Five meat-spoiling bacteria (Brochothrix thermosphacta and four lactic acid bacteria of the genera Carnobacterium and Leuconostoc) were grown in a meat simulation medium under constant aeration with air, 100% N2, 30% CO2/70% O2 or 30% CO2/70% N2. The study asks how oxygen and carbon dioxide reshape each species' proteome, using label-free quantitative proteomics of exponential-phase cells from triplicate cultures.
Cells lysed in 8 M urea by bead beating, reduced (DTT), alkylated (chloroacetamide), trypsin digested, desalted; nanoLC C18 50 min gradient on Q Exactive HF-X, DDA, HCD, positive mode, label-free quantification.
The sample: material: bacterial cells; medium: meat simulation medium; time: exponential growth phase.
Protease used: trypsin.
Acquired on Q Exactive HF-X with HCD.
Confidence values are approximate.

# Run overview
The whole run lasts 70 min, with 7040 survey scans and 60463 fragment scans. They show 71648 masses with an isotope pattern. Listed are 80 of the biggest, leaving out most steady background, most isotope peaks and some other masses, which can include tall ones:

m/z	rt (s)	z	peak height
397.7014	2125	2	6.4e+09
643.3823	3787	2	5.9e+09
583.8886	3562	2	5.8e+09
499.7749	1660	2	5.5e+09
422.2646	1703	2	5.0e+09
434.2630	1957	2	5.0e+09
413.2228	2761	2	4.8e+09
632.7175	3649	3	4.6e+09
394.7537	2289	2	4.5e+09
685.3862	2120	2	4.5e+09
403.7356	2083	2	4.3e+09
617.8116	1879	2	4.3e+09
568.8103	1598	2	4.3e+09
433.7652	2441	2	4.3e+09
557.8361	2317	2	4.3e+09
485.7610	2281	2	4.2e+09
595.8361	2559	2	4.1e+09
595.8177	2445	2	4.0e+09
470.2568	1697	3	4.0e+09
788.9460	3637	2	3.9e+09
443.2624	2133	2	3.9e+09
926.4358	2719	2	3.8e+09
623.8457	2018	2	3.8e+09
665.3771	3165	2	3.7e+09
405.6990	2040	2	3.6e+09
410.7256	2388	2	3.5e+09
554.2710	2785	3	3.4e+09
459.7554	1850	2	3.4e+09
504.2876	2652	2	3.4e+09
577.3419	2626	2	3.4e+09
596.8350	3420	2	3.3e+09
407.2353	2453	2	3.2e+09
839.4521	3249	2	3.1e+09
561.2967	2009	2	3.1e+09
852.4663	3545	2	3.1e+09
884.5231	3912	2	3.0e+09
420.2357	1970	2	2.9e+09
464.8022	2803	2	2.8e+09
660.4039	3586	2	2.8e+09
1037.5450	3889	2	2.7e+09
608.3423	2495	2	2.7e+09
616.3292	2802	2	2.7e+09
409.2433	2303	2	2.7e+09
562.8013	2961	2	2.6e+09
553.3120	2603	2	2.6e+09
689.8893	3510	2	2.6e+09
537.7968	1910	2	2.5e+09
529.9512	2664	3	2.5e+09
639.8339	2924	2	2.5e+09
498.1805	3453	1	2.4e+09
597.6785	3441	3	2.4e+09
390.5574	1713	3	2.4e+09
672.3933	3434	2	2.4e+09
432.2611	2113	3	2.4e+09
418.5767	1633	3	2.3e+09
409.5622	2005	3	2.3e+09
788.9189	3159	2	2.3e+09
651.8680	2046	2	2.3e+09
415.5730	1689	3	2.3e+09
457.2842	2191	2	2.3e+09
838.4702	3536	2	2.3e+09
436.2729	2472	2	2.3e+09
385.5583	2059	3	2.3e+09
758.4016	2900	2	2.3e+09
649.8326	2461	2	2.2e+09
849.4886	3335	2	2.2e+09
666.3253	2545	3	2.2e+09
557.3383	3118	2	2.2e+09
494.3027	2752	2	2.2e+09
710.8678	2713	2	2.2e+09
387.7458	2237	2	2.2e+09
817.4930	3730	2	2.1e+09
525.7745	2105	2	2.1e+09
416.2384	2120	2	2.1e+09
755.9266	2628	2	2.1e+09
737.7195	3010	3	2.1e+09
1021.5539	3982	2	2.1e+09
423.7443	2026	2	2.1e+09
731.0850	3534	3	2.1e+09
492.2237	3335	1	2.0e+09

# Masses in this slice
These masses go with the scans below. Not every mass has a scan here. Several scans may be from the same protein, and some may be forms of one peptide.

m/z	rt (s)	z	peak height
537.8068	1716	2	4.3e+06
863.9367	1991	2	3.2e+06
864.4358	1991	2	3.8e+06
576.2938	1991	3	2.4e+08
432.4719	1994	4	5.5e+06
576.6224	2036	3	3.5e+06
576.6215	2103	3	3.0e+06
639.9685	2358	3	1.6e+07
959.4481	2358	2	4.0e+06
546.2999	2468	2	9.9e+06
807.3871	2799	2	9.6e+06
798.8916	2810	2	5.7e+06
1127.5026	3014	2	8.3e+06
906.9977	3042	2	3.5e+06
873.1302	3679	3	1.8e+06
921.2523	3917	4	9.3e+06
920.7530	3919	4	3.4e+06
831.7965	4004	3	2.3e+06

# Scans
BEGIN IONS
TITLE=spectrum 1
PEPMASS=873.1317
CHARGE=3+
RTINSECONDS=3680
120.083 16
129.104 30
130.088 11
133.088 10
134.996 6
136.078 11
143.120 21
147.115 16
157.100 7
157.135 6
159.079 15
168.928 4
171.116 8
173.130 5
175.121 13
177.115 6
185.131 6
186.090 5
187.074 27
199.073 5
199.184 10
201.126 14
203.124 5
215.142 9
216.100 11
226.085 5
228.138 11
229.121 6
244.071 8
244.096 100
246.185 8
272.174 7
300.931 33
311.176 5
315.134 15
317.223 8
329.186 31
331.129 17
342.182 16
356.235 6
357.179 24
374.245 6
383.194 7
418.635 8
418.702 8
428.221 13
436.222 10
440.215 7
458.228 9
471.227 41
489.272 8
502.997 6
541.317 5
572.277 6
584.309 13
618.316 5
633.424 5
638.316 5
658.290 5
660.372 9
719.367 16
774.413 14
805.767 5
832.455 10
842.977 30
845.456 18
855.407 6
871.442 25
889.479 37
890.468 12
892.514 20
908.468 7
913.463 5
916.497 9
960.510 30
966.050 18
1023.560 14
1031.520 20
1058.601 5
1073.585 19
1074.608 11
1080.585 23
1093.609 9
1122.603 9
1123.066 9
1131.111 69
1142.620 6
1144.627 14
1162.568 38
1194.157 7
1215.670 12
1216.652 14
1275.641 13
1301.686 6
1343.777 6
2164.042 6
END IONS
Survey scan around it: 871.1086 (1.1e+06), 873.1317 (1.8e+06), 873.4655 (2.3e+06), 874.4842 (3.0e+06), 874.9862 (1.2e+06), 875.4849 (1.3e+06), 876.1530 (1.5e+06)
Explained peaks:
* 120.083 = imm. F
* 129.104 = y1-H2O
* 130.088 = y1-NH3
* 143.120 = int(GI-CO)
* 147.115 = y1
* 157.100 = int(VG)
* 157.135 = int(AL-CO)
* 159.079 = a2
* 171.116 = int(GI)
* 185.131 = int(AL)
* 186.090 = int(GQ)
* 187.074 = b2
* 215.142 = int(IT)
* 216.100 = a3
* 226.085 = b3-H2O
* 228.138 = int(QV)
* 244.096 = b3
* 246.185 = y2
* 329.186 = a4
* 331.129 = int(TND)
* 342.182 = int(VGGQ)
* 356.235 = y3-H2O
* 357.179 = b4
* 374.245 = y3
* 440.215 = b5-H2O
* 458.228 = b5
* 489.272 = y4
* 572.277 = b6
* 618.316 = y5
* 719.367 = y6
* 832.455 = y7
* 842.977 = y17^2
* 889.479 = y8
* 892.514 = y18^2
* 960.510 = y9
* 966.050 = y19^2
* 1023.560 = y20^2
* 1073.585 = y10
* 1080.585 = y21^2
* 1122.603 = y22-NH3^2
* 1131.111 = y22^2
* 1144.627 = y11
* 1215.670 = y12
* 1343.777 = y13
Match: DAGITNDFVGGQVKAALAGLTEDQVK
Assignment confidence: 99%
From: Triosephosphate isomerase (tpiA, A0A1D2K0X9)

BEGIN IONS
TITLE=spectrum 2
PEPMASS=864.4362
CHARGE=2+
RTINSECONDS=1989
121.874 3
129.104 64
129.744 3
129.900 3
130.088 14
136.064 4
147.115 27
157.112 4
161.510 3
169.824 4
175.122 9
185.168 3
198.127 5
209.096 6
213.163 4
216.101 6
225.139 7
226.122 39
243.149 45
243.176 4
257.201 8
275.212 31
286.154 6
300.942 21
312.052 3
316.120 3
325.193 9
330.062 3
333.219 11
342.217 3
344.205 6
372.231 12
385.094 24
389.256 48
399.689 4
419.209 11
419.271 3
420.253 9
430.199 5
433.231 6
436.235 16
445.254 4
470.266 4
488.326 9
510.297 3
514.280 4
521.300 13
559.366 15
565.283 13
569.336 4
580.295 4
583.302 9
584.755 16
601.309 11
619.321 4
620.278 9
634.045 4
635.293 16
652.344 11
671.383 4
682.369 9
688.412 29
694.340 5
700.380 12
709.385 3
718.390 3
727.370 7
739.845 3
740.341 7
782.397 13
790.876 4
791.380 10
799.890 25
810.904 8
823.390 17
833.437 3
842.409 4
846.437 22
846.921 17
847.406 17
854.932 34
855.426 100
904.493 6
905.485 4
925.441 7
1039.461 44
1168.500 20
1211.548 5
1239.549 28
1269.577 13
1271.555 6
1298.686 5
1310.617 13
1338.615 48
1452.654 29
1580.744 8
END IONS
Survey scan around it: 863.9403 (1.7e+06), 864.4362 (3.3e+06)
Explained peaks:
* 129.104 = y1-H2O
* 130.088 = y1-NH3
* 147.115 = y1
* 243.149 = int(NK)
* 257.201 = y2-H2O
* 275.212 = y2
* 286.154 = b2
* 316.120 = int(DEA)
* 342.217 = int(VNK)
* 372.231 = y3-NH3
* 389.256 = y3
* 433.231 = b3
* 488.326 = y4
* 559.366 = y5
* 565.283 = y10-H2O^2
* 580.295 = b4
* 584.755 = b9^2
* 620.278 = b10^2
* 671.383 = y6-NH3
* 688.412 = y6
* 694.340 = b5
* 790.876 = b13^2
* 791.380 = b13^2 isotope
* 823.390 = b6
* 854.932 = precursor-H2O^2
* 855.426 = precursor-NH3^2
* 904.493 = y8
* 1039.461 = b8
* 1168.500 = b9
* 1211.548 = a10
* 1239.549 = b10
* 1310.617 = a11
* 1338.615 = b11
* 1452.654 = b12
* 1580.744 = b13
Match: REFFNETDEAVNKK picked at isotope +1
Assignment confidence: 99%
From: Triosephosphate isomerase (tpiA, A0A1D2K0X9)

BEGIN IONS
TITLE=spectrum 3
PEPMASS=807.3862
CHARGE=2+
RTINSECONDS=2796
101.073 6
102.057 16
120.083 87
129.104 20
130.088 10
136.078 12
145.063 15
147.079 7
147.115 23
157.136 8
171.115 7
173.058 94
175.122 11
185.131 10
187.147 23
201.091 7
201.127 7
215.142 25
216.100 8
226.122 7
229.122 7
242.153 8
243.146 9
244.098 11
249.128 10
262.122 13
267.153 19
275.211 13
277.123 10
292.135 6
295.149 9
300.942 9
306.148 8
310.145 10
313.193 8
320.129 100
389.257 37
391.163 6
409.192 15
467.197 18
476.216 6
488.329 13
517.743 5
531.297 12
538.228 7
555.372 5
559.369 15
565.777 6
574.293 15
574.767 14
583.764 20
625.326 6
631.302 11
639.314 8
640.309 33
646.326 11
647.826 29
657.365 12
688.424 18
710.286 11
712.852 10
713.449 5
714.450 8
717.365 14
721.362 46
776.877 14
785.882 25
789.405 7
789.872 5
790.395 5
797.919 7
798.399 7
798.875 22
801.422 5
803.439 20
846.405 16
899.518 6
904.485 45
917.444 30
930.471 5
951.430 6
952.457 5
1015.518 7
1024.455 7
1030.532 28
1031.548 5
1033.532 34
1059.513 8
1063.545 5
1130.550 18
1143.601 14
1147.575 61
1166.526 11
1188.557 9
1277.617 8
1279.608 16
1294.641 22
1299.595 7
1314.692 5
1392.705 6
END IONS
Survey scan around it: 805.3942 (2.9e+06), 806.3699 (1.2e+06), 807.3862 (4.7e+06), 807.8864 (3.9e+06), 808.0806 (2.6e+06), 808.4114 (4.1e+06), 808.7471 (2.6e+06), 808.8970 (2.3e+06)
Explained peaks:
* 102.057 = imm. E
* 120.083 = imm. F
* 129.104 = y1-H2O
* 130.088 = y1-NH3
* 145.063 = a1
* 147.115 = y1
* 171.115 = int(AV)
* 173.058 = b1
* 201.091 = int(EA)
* 216.100 = int(NE-CO)
* 244.098 = int(NE)
* 262.122 = int(FN)
* 267.153 = int(FF-CO)
* 275.211 = y2
* 292.135 = a2
* 295.149 = int(FF)
* 320.129 = b2
* 389.257 = y3
* 391.163 = int(FNE)
* 409.192 = int(FFN)
* 467.197 = b3
* 488.329 = y4
* 559.369 = y5
* 565.777 = y10-NH3^2
* 574.293 = y10^2
* 639.314 = y11-NH3^2
* 647.826 = y11^2
* 710.286 = b5
* 712.852 = y12-NH3^2
* 721.362 = y12^2
* 798.875 = precursor-NH3^2
* 803.439 = y7
* 904.485 = y8
* 1015.518 = y9-H2O
* 1033.532 = y9
* 1130.550 = y10-NH3
* 1147.575 = y10
* 1277.617 = y11-NH3
* 1294.641 = y11
Match: (carb)-EFFNETDEAVNKK
Assignment confidence: 90%
From: Triosephosphate isomerase (tpiA, A0A1D2K0X9)

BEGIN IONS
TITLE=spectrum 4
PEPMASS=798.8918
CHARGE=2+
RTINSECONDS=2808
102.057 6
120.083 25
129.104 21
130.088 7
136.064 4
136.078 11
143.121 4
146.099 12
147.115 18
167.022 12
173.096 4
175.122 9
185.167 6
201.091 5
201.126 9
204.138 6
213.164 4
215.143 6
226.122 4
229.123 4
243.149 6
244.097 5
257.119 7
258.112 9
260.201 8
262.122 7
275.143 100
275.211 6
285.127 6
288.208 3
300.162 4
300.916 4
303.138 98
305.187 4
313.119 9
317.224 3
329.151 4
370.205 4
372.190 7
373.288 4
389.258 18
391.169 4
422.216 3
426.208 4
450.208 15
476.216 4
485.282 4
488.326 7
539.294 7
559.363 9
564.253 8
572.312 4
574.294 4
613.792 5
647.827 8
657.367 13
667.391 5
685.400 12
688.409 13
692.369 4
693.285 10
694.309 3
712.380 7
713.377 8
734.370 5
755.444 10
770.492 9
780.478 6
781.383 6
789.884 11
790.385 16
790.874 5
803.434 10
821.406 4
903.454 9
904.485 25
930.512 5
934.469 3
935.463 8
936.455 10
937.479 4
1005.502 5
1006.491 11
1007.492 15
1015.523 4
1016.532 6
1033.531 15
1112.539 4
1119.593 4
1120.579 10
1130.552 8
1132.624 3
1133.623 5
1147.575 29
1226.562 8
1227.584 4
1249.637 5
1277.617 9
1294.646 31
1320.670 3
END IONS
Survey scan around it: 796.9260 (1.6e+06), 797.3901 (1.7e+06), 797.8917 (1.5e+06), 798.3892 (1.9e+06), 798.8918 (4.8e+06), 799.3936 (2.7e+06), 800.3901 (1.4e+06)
Relative to scan 3, this peptide measures about 16.99 Da lighter. The peaks in common include that scan's y5, y7, y8, y9, y10, y10^2, y11 and y11^2. Shifted by that mass: scan 3's b2 to 303.138, b3 to 450.208.
Explained peaks:
* 102.057 = imm. E
* 120.083 = imm. F
* 129.104 = y1-H2O
* 130.088 = y1-NH3
* 147.115 = y1
* 173.096 = int(EA-CO)
* 201.091 = int(EA)
* 243.149 = int(NK)
* 244.097 = int(NE)
* 262.122 = int(FN)
* 275.143 = a2
* 275.211 = y2
* 285.127 = b2-H2O
* 300.162 = int(EAV)
* 303.138 = b2
* 389.258 = y3
* 391.169 = int(FNE)
* 422.216 = a3
* 450.208 = b3
* 488.326 = y4
* 559.363 = y5
* 564.253 = b4
* 574.294 = y10^2
* 647.827 = y11^2
* 688.409 = y6
* 789.884 = precursor-H2O^2
* 790.385 = precursor-NH3^2
* 803.434 = y7
* 904.485 = y8
* 1015.523 = y9-H2O
* 1033.531 = y9
* 1130.552 = y10-NH3
* 1147.575 = y10
* 1277.617 = y11-NH3
* 1294.646 = y11
Match: (+26)-EFFNETDEAVNKK
Assignment confidence: 80%
From: Triosephosphate isomerase (tpiA, A0A1D2K0X9), if the peptide is right

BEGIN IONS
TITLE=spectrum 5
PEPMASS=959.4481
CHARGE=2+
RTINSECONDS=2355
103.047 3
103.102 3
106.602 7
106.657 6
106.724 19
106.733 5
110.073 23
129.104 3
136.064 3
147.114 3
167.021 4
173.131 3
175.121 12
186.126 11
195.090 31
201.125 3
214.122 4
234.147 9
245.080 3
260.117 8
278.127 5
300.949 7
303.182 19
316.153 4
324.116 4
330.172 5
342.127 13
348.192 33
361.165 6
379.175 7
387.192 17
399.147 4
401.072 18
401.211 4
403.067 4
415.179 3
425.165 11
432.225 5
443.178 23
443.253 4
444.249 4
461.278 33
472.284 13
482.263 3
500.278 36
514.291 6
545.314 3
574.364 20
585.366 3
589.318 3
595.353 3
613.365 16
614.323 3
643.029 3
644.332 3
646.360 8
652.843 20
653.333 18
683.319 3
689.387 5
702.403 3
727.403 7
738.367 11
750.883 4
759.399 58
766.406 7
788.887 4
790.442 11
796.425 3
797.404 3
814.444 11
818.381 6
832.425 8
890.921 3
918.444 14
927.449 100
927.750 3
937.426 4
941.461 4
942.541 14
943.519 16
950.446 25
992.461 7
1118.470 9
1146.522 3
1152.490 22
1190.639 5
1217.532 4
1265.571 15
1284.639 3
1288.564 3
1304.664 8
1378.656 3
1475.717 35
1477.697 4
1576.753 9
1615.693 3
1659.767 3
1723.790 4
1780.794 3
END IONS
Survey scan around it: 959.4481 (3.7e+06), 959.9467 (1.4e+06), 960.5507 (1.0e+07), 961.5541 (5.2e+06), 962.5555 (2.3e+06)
Explained peaks:
* 110.073 = imm. H
* 175.121 = y1
* 195.090 = b2
* 278.127 = b3-CH4SO
* 303.182 = y2
* 324.116 = b3-H2O
* 342.127 = b3
* 379.175 = b4-CH4SO
* 401.211 = int(GETL)
* 415.179 = a4
* 425.165 = b4-H2O
* 432.225 = y3
* 443.178 = b4
* 545.314 = y4
* 589.318 = b6-CH4SO
* 646.360 = y5
* 702.403 = b7-CH4SO
* 738.367 = y12^2
* 766.406 = b7
* 788.887 = y13^2
* 832.425 = y7
* 890.921 = y15^2
* 927.449 = precursor-CH4SO^2
* 950.446 = precursor-H2O^2
* 992.461 = y8
* 1152.490 = y9
* 1265.571 = y10
* 1378.656 = y11
* 1475.717 = y12
* 1576.753 = y13
* 1615.693 = b14
* 1723.790 = y14
Match: HGM(ox)TPIIC(cam)C(cam)GETLEQR
Assignment confidence: 99%
From: Triosephosphate isomerase (tpiA, A0A1D2K0X9)

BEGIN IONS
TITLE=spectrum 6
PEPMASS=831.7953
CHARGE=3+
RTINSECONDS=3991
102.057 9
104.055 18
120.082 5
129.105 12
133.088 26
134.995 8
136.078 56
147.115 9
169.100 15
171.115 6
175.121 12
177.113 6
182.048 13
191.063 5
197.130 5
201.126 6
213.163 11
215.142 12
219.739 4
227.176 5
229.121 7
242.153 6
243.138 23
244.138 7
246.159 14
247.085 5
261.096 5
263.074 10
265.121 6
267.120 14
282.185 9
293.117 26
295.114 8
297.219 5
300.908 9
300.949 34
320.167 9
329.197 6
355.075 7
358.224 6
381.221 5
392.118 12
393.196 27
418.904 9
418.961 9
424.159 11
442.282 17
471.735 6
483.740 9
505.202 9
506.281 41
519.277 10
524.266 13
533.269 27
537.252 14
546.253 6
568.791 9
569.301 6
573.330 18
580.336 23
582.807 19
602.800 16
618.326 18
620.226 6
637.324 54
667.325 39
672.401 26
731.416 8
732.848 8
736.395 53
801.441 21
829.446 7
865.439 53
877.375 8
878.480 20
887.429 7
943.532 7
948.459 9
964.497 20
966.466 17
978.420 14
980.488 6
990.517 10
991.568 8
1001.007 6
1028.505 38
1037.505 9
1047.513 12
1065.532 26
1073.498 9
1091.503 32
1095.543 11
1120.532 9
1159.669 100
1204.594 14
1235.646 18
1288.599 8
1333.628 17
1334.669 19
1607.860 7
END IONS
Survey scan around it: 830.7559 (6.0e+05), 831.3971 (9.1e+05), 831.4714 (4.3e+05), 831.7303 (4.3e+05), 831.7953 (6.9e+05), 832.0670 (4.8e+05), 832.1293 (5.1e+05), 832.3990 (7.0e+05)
Explained peaks:
* 102.057 = imm. E
* 120.082 = imm. F
* 175.121 = y1
* 197.130 = b2
* 244.138 = y2-H2O
* 282.185 = int(PAL)
* 483.740 = b9^2
* 524.266 = b10-H2O^2
* 533.269 = b10^2
* 580.336 = y10^2
* 582.807 = b11^2
* 618.326 = y5
* 731.416 = y6
* 878.480 = y7
* 948.459 = b9-H2O
* 966.466 = b9
* 991.568 = y8
* 1047.513 = b10-H2O
* 1065.532 = b10
* 1159.669 = y10
* 1235.646 = b12
Match: VPSHTEIDSVVAVPALFLQEVSR
Assignment confidence: 99%
From: Triosephosphate isomerase (tpiA, A0A1D2K0X9)

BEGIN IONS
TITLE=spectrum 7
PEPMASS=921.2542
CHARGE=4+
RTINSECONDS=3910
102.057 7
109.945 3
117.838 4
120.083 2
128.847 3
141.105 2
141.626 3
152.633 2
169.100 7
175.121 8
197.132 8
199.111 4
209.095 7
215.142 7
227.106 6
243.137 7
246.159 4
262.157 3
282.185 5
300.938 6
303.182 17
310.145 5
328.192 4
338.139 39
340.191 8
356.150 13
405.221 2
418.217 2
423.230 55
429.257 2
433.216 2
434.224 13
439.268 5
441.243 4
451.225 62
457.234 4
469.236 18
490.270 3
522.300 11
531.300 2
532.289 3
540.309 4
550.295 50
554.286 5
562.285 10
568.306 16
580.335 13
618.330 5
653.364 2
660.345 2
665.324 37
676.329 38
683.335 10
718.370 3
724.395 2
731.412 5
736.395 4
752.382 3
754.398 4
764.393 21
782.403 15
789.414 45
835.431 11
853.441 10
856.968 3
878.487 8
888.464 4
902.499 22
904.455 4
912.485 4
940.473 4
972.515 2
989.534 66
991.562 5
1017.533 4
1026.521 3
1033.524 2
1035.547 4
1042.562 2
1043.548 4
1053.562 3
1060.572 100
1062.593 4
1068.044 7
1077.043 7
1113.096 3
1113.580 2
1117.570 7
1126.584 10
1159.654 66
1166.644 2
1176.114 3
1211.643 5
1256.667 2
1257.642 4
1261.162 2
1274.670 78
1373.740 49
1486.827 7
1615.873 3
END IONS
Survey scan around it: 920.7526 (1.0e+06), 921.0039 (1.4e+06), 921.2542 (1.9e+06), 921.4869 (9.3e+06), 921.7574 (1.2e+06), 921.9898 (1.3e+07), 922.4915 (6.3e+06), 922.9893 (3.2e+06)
Explained peaks:
* 102.057 = imm. E
* 120.083 = imm. F
* 175.121 = y1
* 262.157 = y2
* 418.217 = b4
* 490.270 = y4
* 531.300 = b5
* 580.335 = y10^2
* 618.330 = y5
* 660.345 = b6
* 718.370 = b20^3
* 731.412 = y6
* 856.968 = y16-NH3^2
* 878.487 = y7
* 888.464 = b8
* 991.562 = y8
* 1033.524 = b19^2
* 1062.593 = y9
* 1068.044 = b20-H2O^2
* 1077.043 = b20^2
* 1117.570 = b21-H2O^2
* 1126.584 = b21^2
* 1159.654 = y10
* 1176.114 = b22^2
* 1211.643 = b23^2
* 1261.162 = b24^2
Match: AAQFIEEVKGNVPSHTEIDSVVAVPALFLQEVSR picked at isotope +2
Assignment confidence: 90%
From: Triosephosphate isomerase (tpiA, A0A1D2K0X9)

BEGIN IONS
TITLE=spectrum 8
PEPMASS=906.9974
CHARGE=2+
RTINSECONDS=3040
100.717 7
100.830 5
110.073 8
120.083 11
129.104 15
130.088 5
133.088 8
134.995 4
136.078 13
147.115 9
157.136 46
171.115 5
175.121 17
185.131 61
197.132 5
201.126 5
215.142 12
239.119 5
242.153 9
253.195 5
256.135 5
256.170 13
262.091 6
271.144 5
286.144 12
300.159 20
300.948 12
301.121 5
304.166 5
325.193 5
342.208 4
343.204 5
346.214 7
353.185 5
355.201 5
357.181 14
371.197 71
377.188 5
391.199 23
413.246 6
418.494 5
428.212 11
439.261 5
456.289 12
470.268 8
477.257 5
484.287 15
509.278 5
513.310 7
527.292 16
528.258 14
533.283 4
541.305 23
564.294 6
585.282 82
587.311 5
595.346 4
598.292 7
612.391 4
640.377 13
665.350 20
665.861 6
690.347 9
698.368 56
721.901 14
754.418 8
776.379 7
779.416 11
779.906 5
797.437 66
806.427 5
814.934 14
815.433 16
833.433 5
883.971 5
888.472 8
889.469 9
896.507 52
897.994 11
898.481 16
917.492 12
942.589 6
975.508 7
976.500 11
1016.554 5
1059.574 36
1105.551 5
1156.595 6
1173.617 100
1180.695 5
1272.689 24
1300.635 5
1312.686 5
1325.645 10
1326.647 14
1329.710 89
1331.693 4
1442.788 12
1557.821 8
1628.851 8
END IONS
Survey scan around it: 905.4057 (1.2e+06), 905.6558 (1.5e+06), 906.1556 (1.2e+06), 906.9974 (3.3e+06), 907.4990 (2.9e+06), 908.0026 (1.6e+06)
Explained peaks:
* 110.073 = imm. H
* 136.078 = imm. Y
* 157.136 = a2
* 171.115 = int(LG)
* 175.121 = y1
* 185.131 = b2
* 256.170 = b3
* 271.144 = int(GVN)
* 286.144 = int(DLG)
* 300.159 = int(IAD)
* 304.166 = y2
* 343.204 = a4
* 353.185 = b4-H2O
* 357.181 = int(ADLG)
* 371.197 = b4
* 377.188 = int(VNY)
* 391.199 = y3
* 413.246 = int(IADL)
* 456.289 = a5
* 484.287 = b5
* 513.310 = a6
* 528.258 = y4
* 541.305 = b6
* 585.282 = y5
* 587.311 = y10^2
* 640.377 = b7
* 698.368 = y6
* 721.901 = y13^2
* 754.418 = b8
* 779.416 = y14^2
* 797.437 = y7
* 806.427 = y15-NH3^2
* 814.934 = y15^2
* 815.433 = y15^2 isotope
* 896.507 = y8
* 897.994 = precursor-H2O^2
* 898.481 = precursor-NH3^2
* 917.492 = b9
* 1016.554 = b10
* 1059.574 = y9
* 1156.595 = y10-NH3
* 1173.617 = y10
* 1272.689 = y11
* 1312.686 = y12-NH3
* 1329.710 = y12
* 1442.788 = y13
* 1557.821 = y14
* 1628.851 = y15
Match: AIADLGVNYVVIGHSER
Assignment confidence: 99%
From: Triosephosphate isomerase (tpiA, A0A1D2K0X9)

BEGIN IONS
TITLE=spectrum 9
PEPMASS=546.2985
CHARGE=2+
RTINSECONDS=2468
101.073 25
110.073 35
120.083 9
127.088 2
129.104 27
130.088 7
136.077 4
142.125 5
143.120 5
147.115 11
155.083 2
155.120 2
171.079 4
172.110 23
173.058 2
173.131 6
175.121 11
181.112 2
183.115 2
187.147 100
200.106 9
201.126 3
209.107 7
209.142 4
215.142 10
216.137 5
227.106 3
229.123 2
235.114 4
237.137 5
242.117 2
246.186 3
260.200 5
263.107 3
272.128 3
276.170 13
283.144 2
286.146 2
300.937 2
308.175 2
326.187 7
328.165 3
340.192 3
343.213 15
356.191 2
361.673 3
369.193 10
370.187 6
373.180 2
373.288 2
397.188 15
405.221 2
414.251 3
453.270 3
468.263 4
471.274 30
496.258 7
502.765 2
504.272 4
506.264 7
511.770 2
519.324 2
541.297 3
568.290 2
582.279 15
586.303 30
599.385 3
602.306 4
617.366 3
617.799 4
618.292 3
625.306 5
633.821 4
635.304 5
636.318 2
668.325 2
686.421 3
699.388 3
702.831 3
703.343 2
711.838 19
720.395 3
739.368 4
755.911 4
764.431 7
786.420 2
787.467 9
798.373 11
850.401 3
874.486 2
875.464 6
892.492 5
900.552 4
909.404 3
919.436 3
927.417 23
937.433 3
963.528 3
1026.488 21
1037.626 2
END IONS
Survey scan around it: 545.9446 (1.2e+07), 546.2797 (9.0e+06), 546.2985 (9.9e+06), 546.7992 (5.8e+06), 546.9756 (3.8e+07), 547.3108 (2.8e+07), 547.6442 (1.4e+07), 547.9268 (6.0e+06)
Explained peaks:
* 101.073 = a1
* 120.083 = imm. F
* 129.104 = y1-H2O
* 130.088 = y1-NH3
* 147.115 = y1
* 172.110 = a2
* 200.106 = b2
* 246.186 = y2
* 328.165 = b3
* 504.272 = y4
* 617.366 = y5
* 764.431 = y6
* 874.486 = y7-H2O
* 875.464 = y7-NH3
* 892.492 = y7
* 963.528 = y8
Match: (cam)-AAQFIEEVK
Assignment confidence: 65%
From: Triosephosphate isomerase (tpiA, A0A1D2K0X9), if the peptide is right

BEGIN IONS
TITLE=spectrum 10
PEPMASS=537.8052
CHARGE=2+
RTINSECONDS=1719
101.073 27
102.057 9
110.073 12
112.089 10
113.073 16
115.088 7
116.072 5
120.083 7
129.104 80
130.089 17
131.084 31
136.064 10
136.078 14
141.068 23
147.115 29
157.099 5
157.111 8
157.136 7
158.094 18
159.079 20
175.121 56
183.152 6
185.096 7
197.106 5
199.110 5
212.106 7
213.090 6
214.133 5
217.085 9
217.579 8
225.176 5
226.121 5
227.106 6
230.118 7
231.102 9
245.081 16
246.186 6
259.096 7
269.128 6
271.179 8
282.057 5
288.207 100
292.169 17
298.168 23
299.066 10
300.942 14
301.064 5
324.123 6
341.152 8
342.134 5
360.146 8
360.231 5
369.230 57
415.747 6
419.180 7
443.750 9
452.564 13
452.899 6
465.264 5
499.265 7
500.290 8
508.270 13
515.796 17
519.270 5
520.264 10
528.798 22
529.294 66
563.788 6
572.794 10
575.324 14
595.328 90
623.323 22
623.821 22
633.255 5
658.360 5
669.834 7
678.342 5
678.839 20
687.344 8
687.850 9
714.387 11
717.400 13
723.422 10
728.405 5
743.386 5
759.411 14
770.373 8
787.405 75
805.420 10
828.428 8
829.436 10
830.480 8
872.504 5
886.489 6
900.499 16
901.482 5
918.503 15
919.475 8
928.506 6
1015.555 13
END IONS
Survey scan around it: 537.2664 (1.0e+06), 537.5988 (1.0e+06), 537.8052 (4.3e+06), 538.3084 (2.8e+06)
Explained peaks:
* 102.057 = imm. E
* 112.089 = imm. R-NH3
* 157.111 = y1-H2O
* 158.094 = y1-NH3
* 175.121 = y1
* 271.179 = y2-NH3
* 288.207 = y2
* 500.290 = b4
* 528.798 = precursor-H2O^2
* 529.294 = precursor-NH3^2
* 575.324 = y5
* 658.360 = b6
* 687.344 = y6-NH3
* 759.411 = a7
* 770.373 = b7-NH3
* 787.405 = b7
* 805.420 = y7
* 900.499 = b8
* 901.482 = y8-NH3
* 918.503 = y8
Match: RLTEGTELR
Assignment confidence: 99%
From: Triosephosphate isomerase (tpiA, A0A1D2K0X9)

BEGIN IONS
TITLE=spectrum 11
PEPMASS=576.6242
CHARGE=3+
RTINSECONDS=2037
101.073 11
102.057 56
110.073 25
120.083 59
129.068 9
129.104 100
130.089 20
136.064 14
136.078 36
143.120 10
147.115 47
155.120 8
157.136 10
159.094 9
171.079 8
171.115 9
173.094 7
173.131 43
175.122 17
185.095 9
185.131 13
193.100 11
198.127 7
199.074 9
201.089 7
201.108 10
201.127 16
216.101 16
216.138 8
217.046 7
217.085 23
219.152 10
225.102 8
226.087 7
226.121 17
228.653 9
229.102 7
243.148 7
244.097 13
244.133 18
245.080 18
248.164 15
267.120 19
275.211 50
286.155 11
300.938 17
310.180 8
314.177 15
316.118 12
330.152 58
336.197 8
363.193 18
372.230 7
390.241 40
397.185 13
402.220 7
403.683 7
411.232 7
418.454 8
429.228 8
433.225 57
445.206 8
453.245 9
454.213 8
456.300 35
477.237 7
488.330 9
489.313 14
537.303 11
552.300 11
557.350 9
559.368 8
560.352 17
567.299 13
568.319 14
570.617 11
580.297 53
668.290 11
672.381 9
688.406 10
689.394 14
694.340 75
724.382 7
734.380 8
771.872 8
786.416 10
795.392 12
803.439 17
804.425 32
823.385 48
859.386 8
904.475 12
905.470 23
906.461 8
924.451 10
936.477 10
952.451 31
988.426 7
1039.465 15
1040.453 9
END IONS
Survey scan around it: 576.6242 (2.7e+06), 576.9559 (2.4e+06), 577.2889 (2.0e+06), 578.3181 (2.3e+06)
Explained peaks:
* 102.057 = imm. E
* 120.083 = imm. F
* 129.104 = y1-H2O
* 130.089 = y1-NH3
* 147.115 = y1
* 275.211 = y2
* 286.155 = b2
* 316.118 = int(DEA)
* 336.197 = y6-H2O^2
* 372.230 = y3-H2O
* 390.241 = y3
* 403.683 = b6-NH3^2
* 433.225 = b3
* 454.213 = b7-NH3^2
* 489.313 = y4
* 552.300 = a4
* 560.352 = y5
* 570.617 = precursor-H2O^3
* 580.297 = b4
* 689.394 = y6
* 694.340 = b5
* 786.416 = y7-H2O
* 795.392 = a6
* 804.425 = y7
* 823.385 = b6
* 905.470 = y8
* 1039.465 = b8
Match: REFFNETDEAVN(deam)KK
Assignment confidence: 99%
From: Triosephosphate isomerase (tpiA, A0A1D2K0X9)

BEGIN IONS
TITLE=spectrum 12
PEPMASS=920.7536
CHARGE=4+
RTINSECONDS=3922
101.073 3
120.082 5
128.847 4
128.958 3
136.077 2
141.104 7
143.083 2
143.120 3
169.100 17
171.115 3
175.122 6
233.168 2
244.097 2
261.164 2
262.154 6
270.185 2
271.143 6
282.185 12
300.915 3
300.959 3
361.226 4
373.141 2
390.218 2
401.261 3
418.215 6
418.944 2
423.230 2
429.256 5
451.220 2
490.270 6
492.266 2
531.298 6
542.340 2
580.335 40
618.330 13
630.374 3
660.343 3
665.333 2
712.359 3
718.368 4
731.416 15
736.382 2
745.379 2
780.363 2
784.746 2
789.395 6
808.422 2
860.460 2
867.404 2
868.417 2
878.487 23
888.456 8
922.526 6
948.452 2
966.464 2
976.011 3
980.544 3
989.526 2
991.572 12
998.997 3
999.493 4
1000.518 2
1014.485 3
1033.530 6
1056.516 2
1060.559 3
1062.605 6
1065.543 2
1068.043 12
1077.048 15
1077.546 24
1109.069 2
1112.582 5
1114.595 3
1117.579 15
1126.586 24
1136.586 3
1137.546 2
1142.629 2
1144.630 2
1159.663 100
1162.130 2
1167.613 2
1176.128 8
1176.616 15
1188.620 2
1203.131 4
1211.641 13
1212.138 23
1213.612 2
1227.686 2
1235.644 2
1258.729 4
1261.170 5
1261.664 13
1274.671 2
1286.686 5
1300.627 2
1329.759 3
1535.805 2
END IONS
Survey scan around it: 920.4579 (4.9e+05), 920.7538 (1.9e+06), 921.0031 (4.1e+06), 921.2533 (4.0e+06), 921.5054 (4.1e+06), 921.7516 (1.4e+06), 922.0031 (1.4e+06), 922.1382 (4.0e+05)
Compared with scan 6, the neutral mass is about 1186.62 Da heavier. The peaks in common include that scan's y1, y5, y6, y7, y8, y10 and y10^2. Shifted by that mass, divided by the ion's charge: scan 6's b9^2 to 1077.048 (b20^2 here), b10^2 to 1126.586 (b21^2 here), b11^2 to 1176.128 (b22^2 here).
Explained peaks:
* 101.073 = imm. Q
* 120.082 = imm. F
* 141.104 = int(PA-CO)
* 143.083 = b2
* 143.120 = int(VA-CO)
* 169.100 = int(PA)
* 171.115 = int(VA)
* 175.122 = y1
* 233.168 = int(FI-CO)
* 261.164 = int(FI)
* 262.154 = y2
* 270.185 = int(VVA)
* 271.143 = b3
* 282.185 = int(PAL)
* 361.226 = y3
* 390.218 = a4
* 418.215 = b4
* 429.256 = int(PALF)
* 490.270 = y4
* 531.298 = b5
* 542.340 = int(PALFL)
* 580.335 = y10^2
* 618.330 = y5
* 660.343 = b6
* 665.333 = int(PSHTEI)
* 718.368 = b20^3
* 731.416 = y6
* 789.395 = b7
* 860.460 = a8
* 878.487 = y7
* 888.456 = b8
* 976.011 = b18^2
* 991.572 = y8
* 1033.530 = b19^2
* 1062.605 = y9
* 1068.043 = b20-H2O^2
* 1077.048 = b20^2
* 1077.546 = b20^2 isotope
* 1117.579 = b21-H2O^2
* 1126.586 = b21^2
* 1142.629 = y10-NH3
* 1159.663 = y10
* 1167.613 = b22-NH3^2
* 1176.128 = b22^2
* 1203.131 = b23-NH3^2
* 1211.641 = b23^2
* 1212.138 = b23^2 isotope
* 1258.729 = y11
* 1261.170 = b24^2
* 1261.664 = b24^2 isotope
* 1286.686 = b12
* 1329.759 = y12
Match: AAQFIEEVKGNVPSHTEIDSVVAVPALFLQEVSR
Assignment confidence: 99%
From: Triosephosphate isomerase (tpiA, A0A1D2K0X9)

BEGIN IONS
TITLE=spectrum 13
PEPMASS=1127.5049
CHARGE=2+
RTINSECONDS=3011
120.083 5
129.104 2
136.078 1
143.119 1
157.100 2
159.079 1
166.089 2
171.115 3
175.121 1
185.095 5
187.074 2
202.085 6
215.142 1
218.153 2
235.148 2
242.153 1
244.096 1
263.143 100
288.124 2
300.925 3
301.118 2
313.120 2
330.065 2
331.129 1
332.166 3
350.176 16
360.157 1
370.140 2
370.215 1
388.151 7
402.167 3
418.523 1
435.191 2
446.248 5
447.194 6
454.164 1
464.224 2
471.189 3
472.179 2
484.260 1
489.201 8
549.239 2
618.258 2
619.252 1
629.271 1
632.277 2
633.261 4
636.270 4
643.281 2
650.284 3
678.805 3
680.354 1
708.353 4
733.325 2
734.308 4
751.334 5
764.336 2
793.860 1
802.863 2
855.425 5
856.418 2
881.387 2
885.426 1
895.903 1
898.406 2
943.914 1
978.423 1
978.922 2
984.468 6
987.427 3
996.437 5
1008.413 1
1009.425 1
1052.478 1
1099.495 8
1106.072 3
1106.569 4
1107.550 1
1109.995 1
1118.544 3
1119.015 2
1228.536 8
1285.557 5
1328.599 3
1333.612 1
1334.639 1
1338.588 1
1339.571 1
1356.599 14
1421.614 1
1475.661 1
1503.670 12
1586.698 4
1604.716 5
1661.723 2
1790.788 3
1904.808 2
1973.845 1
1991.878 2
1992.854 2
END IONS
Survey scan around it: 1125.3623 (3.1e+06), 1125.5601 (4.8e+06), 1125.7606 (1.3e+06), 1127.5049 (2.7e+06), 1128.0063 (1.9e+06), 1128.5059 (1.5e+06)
Explained peaks:
* 120.083 = imm. F
* 143.119 = a2
* 157.100 = int(SP-CO)
* 159.079 = int(TG)
* 166.089 = y1
* 171.115 = b2
* 185.095 = int(SP)
* 187.074 = int(EG)
* 202.085 = int(NS)
* 242.153 = b3
* 244.096 = int(EN)
* 263.143 = y2
* 288.124 = int(TGE)
* 301.118 = int(GEN)
* 313.120 = int(ENS-H2O)
* 331.129 = int(ENS)
* 332.166 = y3-H2O
* 350.176 = y3
* 370.215 = b4
* 388.151 = int(GENS)
* 402.167 = int(TGEN)
* 435.191 = int(FTGE)
* 447.194 = y4-NH3
* 464.224 = y4
* 484.260 = b5
* 632.277 = y6-H2O
* 633.261 = y6-NH3
* 643.281 = b12^2
* 650.284 = y6
* 678.805 = b13^2
* 680.354 = a7
* 708.353 = b7
* 733.325 = y7-H2O
* 734.308 = y7-NH3
* 751.334 = y7
* 793.860 = b15-H2O^2
* 802.863 = b15^2
* 855.425 = b8
* 881.387 = y8-NH3
* 895.903 = b17^2
* 898.406 = y8
* 943.914 = b18-H2O^2
* 984.468 = b9
* 987.427 = b19-H2O^2
* 996.437 = b19^2
* 1099.495 = b10
* 1228.536 = b11
* 1285.557 = b12
* 1328.599 = a13
* 1338.588 = b13-H2O
* 1339.571 = b13-NH3
* 1356.599 = b13
* 1503.670 = b14
* 1586.698 = b15-H2O
* 1604.716 = b15
* 1661.723 = b16
* 1790.788 = b17
* 1973.845 = b19-H2O
* 1991.878 = b19
Match: VAAQNSHFEDEGAFTGENSPF
Assignment confidence: 99%
From: Triosephosphate isomerase (tpiA, A0A1D2K0X9)

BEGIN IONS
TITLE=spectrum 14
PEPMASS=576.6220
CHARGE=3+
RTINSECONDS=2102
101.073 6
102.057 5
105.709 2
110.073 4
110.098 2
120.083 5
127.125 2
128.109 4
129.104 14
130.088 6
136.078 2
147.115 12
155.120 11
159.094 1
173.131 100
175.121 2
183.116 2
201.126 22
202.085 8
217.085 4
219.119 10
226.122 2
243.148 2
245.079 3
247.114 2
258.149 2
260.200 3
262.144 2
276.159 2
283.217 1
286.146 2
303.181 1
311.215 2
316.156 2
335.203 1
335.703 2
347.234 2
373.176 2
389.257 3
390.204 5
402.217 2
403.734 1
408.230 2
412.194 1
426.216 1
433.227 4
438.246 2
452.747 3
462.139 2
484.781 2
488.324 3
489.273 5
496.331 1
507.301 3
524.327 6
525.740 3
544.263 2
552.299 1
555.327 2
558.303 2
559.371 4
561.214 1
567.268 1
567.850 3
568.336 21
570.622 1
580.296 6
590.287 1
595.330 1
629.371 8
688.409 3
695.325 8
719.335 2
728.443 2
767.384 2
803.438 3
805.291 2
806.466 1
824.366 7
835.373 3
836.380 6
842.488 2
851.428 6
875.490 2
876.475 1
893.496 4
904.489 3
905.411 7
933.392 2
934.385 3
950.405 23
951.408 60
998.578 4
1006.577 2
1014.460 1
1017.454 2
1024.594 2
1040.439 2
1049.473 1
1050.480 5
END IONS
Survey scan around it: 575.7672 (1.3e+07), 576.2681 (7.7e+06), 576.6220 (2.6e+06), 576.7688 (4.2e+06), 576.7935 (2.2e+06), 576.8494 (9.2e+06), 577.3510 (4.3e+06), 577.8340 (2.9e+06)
The same precursor as scan 11. A modification may sit on another residue here, which would move the fragments between the two sites. Recurring here: that scan's b3, b4 and y1.
Explained peaks:
* 102.057 = imm. E
* 120.083 = imm. F
* 129.104 = y1-H2O
* 130.088 = y1-NH3
* 147.115 = y1
* 335.703 = y6-H2O^2
* 389.257 = y3
* 402.217 = y7^2
* 433.227 = b3
* 452.747 = y8^2
* 488.324 = y4
* 552.299 = a4
* 559.371 = y5
* 570.622 = precursor-H2O^3
* 580.296 = b4
* 688.409 = y6
* 695.325 = b5
* 803.438 = y7
* 824.366 = b6
* 904.489 = y8
* 1040.439 = b8
Match: REFFN(deam)ETDEAVNKK
Assignment confidence: 90%
From: Triosephosphate isomerase (tpiA, A0A1D2K0X9)

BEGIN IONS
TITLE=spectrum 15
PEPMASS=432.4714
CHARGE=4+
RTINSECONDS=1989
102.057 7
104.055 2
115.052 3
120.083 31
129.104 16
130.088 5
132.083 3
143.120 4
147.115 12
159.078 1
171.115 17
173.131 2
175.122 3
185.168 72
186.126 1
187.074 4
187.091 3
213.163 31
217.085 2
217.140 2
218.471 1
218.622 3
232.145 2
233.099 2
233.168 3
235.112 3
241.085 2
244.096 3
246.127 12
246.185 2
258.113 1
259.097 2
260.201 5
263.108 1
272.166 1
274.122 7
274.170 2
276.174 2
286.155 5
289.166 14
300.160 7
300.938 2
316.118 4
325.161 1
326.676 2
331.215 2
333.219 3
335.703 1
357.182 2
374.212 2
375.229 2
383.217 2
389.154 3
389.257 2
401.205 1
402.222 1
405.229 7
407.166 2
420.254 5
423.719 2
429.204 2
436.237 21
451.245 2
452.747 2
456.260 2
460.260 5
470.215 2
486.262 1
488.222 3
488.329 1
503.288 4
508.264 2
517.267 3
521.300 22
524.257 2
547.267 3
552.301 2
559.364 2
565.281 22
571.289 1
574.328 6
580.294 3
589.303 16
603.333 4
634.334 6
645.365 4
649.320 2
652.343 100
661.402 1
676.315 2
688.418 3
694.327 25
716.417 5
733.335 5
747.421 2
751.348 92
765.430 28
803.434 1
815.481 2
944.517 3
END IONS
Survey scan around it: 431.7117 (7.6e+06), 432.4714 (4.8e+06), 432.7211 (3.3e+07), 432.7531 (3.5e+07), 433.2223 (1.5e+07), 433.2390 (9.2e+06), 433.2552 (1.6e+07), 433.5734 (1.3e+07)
Explained peaks: none
Match: no confident match

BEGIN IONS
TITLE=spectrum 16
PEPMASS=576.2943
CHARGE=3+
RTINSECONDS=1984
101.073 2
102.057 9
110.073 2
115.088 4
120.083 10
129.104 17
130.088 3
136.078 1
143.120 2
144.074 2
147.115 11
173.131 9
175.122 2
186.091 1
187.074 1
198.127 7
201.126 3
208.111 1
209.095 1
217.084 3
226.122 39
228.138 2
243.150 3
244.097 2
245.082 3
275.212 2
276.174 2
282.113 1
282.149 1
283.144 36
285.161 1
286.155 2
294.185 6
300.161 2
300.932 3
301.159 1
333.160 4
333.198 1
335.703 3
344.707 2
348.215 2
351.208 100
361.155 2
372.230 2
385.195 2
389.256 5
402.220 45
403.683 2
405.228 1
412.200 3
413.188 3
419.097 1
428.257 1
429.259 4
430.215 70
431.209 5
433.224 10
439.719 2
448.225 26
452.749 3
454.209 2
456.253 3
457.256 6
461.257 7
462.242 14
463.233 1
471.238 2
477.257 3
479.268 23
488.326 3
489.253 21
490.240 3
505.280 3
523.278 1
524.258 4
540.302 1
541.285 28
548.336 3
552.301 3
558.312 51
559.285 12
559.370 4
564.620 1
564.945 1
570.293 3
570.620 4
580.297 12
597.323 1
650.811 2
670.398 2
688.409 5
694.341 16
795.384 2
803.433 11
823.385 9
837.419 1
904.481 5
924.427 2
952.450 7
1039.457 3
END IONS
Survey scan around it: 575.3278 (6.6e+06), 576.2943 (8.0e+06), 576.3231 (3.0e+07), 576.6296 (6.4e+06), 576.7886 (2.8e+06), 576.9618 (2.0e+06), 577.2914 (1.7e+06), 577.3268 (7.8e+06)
Relative to scan 14, the neutral mass is about 0.98 Da lighter. Shared peaks include scan 14's y3, y4, y5, y6, y7, y7^2, y8 and y8^2. Shifted by that mass: scan 14's b5 to 694.341, b6 to 823.385, b8 to 1039.457.
Explained peaks:
* 102.057 = imm. E
* 120.083 = imm. F
* 129.104 = y1-H2O
* 130.088 = y1-NH3
* 147.115 = y1
* 208.111 = b3-H2O^2
* 275.212 = y2
* 282.149 = int(EAV-H2O)
* 285.161 = int(AVN)
* 286.155 = b2
* 300.161 = int(EAV)
* 335.703 = y6-H2O^2
* 344.707 = y6^2
* 372.230 = y3-NH3
* 389.256 = y3
* 402.220 = y7^2
* 403.683 = b6-NH3^2
* 405.228 = a3
* 412.200 = b6^2
* 433.224 = b3
* 452.749 = y8^2
* 454.209 = b7-NH3^2
* 488.326 = y4
* 524.258 = y13^3
* 552.301 = a4
* 559.370 = y5
* 570.293 = precursor-H2O^3
* 570.620 = precursor-NH3^3
* 580.297 = b4
* 670.398 = y6-H2O
* 688.409 = y6
* 694.341 = b5
* 795.384 = a6
* 803.433 = y7
* 823.385 = b6
* 904.481 = y8
* 924.427 = b7
* 1039.457 = b8
Match: REFFNETDEAVNKK
Assignment confidence: 99%
From: Triosephosphate isomerase (tpiA, A0A1D2K0X9)

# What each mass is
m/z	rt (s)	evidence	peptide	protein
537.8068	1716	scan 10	RLTEGTELR	tpiA
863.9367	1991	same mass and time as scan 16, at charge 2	REFFNETDEAVNKK	tpiA
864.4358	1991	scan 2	REFFNETDEAVNKK picked at isotope +1	tpiA
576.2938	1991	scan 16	REFFNETDEAVNKK	tpiA
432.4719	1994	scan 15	unknown	-
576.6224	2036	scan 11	REFFNETDEAVN(deam)KK	tpiA
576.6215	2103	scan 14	REFFN(deam)ETDEAVNKK	tpiA
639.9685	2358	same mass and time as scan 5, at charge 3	HGM(ox)TPIIC(cam)C(cam)GETLEQR	tpiA
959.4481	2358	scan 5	HGM(ox)TPIIC(cam)C(cam)GETLEQR	tpiA
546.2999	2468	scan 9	(cam)-AAQFIEEVK (uncertain)	tpiA, if the peptide is right
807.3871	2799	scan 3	(carb)-EFFNETDEAVNKK	tpiA
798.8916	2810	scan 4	(+26)-EFFNETDEAVNKK (uncertain)	tpiA, if the peptide is right
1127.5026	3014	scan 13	VAAQNSHFEDEGAFTGENSPF	tpiA
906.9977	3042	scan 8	AIADLGVNYVVIGHSER	tpiA
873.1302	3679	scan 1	DAGITNDFVGGQVKAALAGLTEDQVK	tpiA
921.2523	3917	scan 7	AAQFIEEVKGNVPSHTEIDSVVAVPALFLQEVSR picked at isotope +2	tpiA
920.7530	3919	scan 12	AAQFIEEVKGNVPSHTEIDSVVAVPALFLQEVSR	tpiA
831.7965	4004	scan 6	VPSHTEIDSVVAVPALFLQEVSR	tpiA

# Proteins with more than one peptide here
- Scans 1, 2, 3, 5, 6, 7, 8, 10, 11, 12, 13, 14 and 16: 9 peptides of Triosephosphate isomerase (tpiA, A0A1D2K0X9). These scans cover residues 19-112 and 119-160 of its 251 residues. Scans 4 and 9 may belong here too.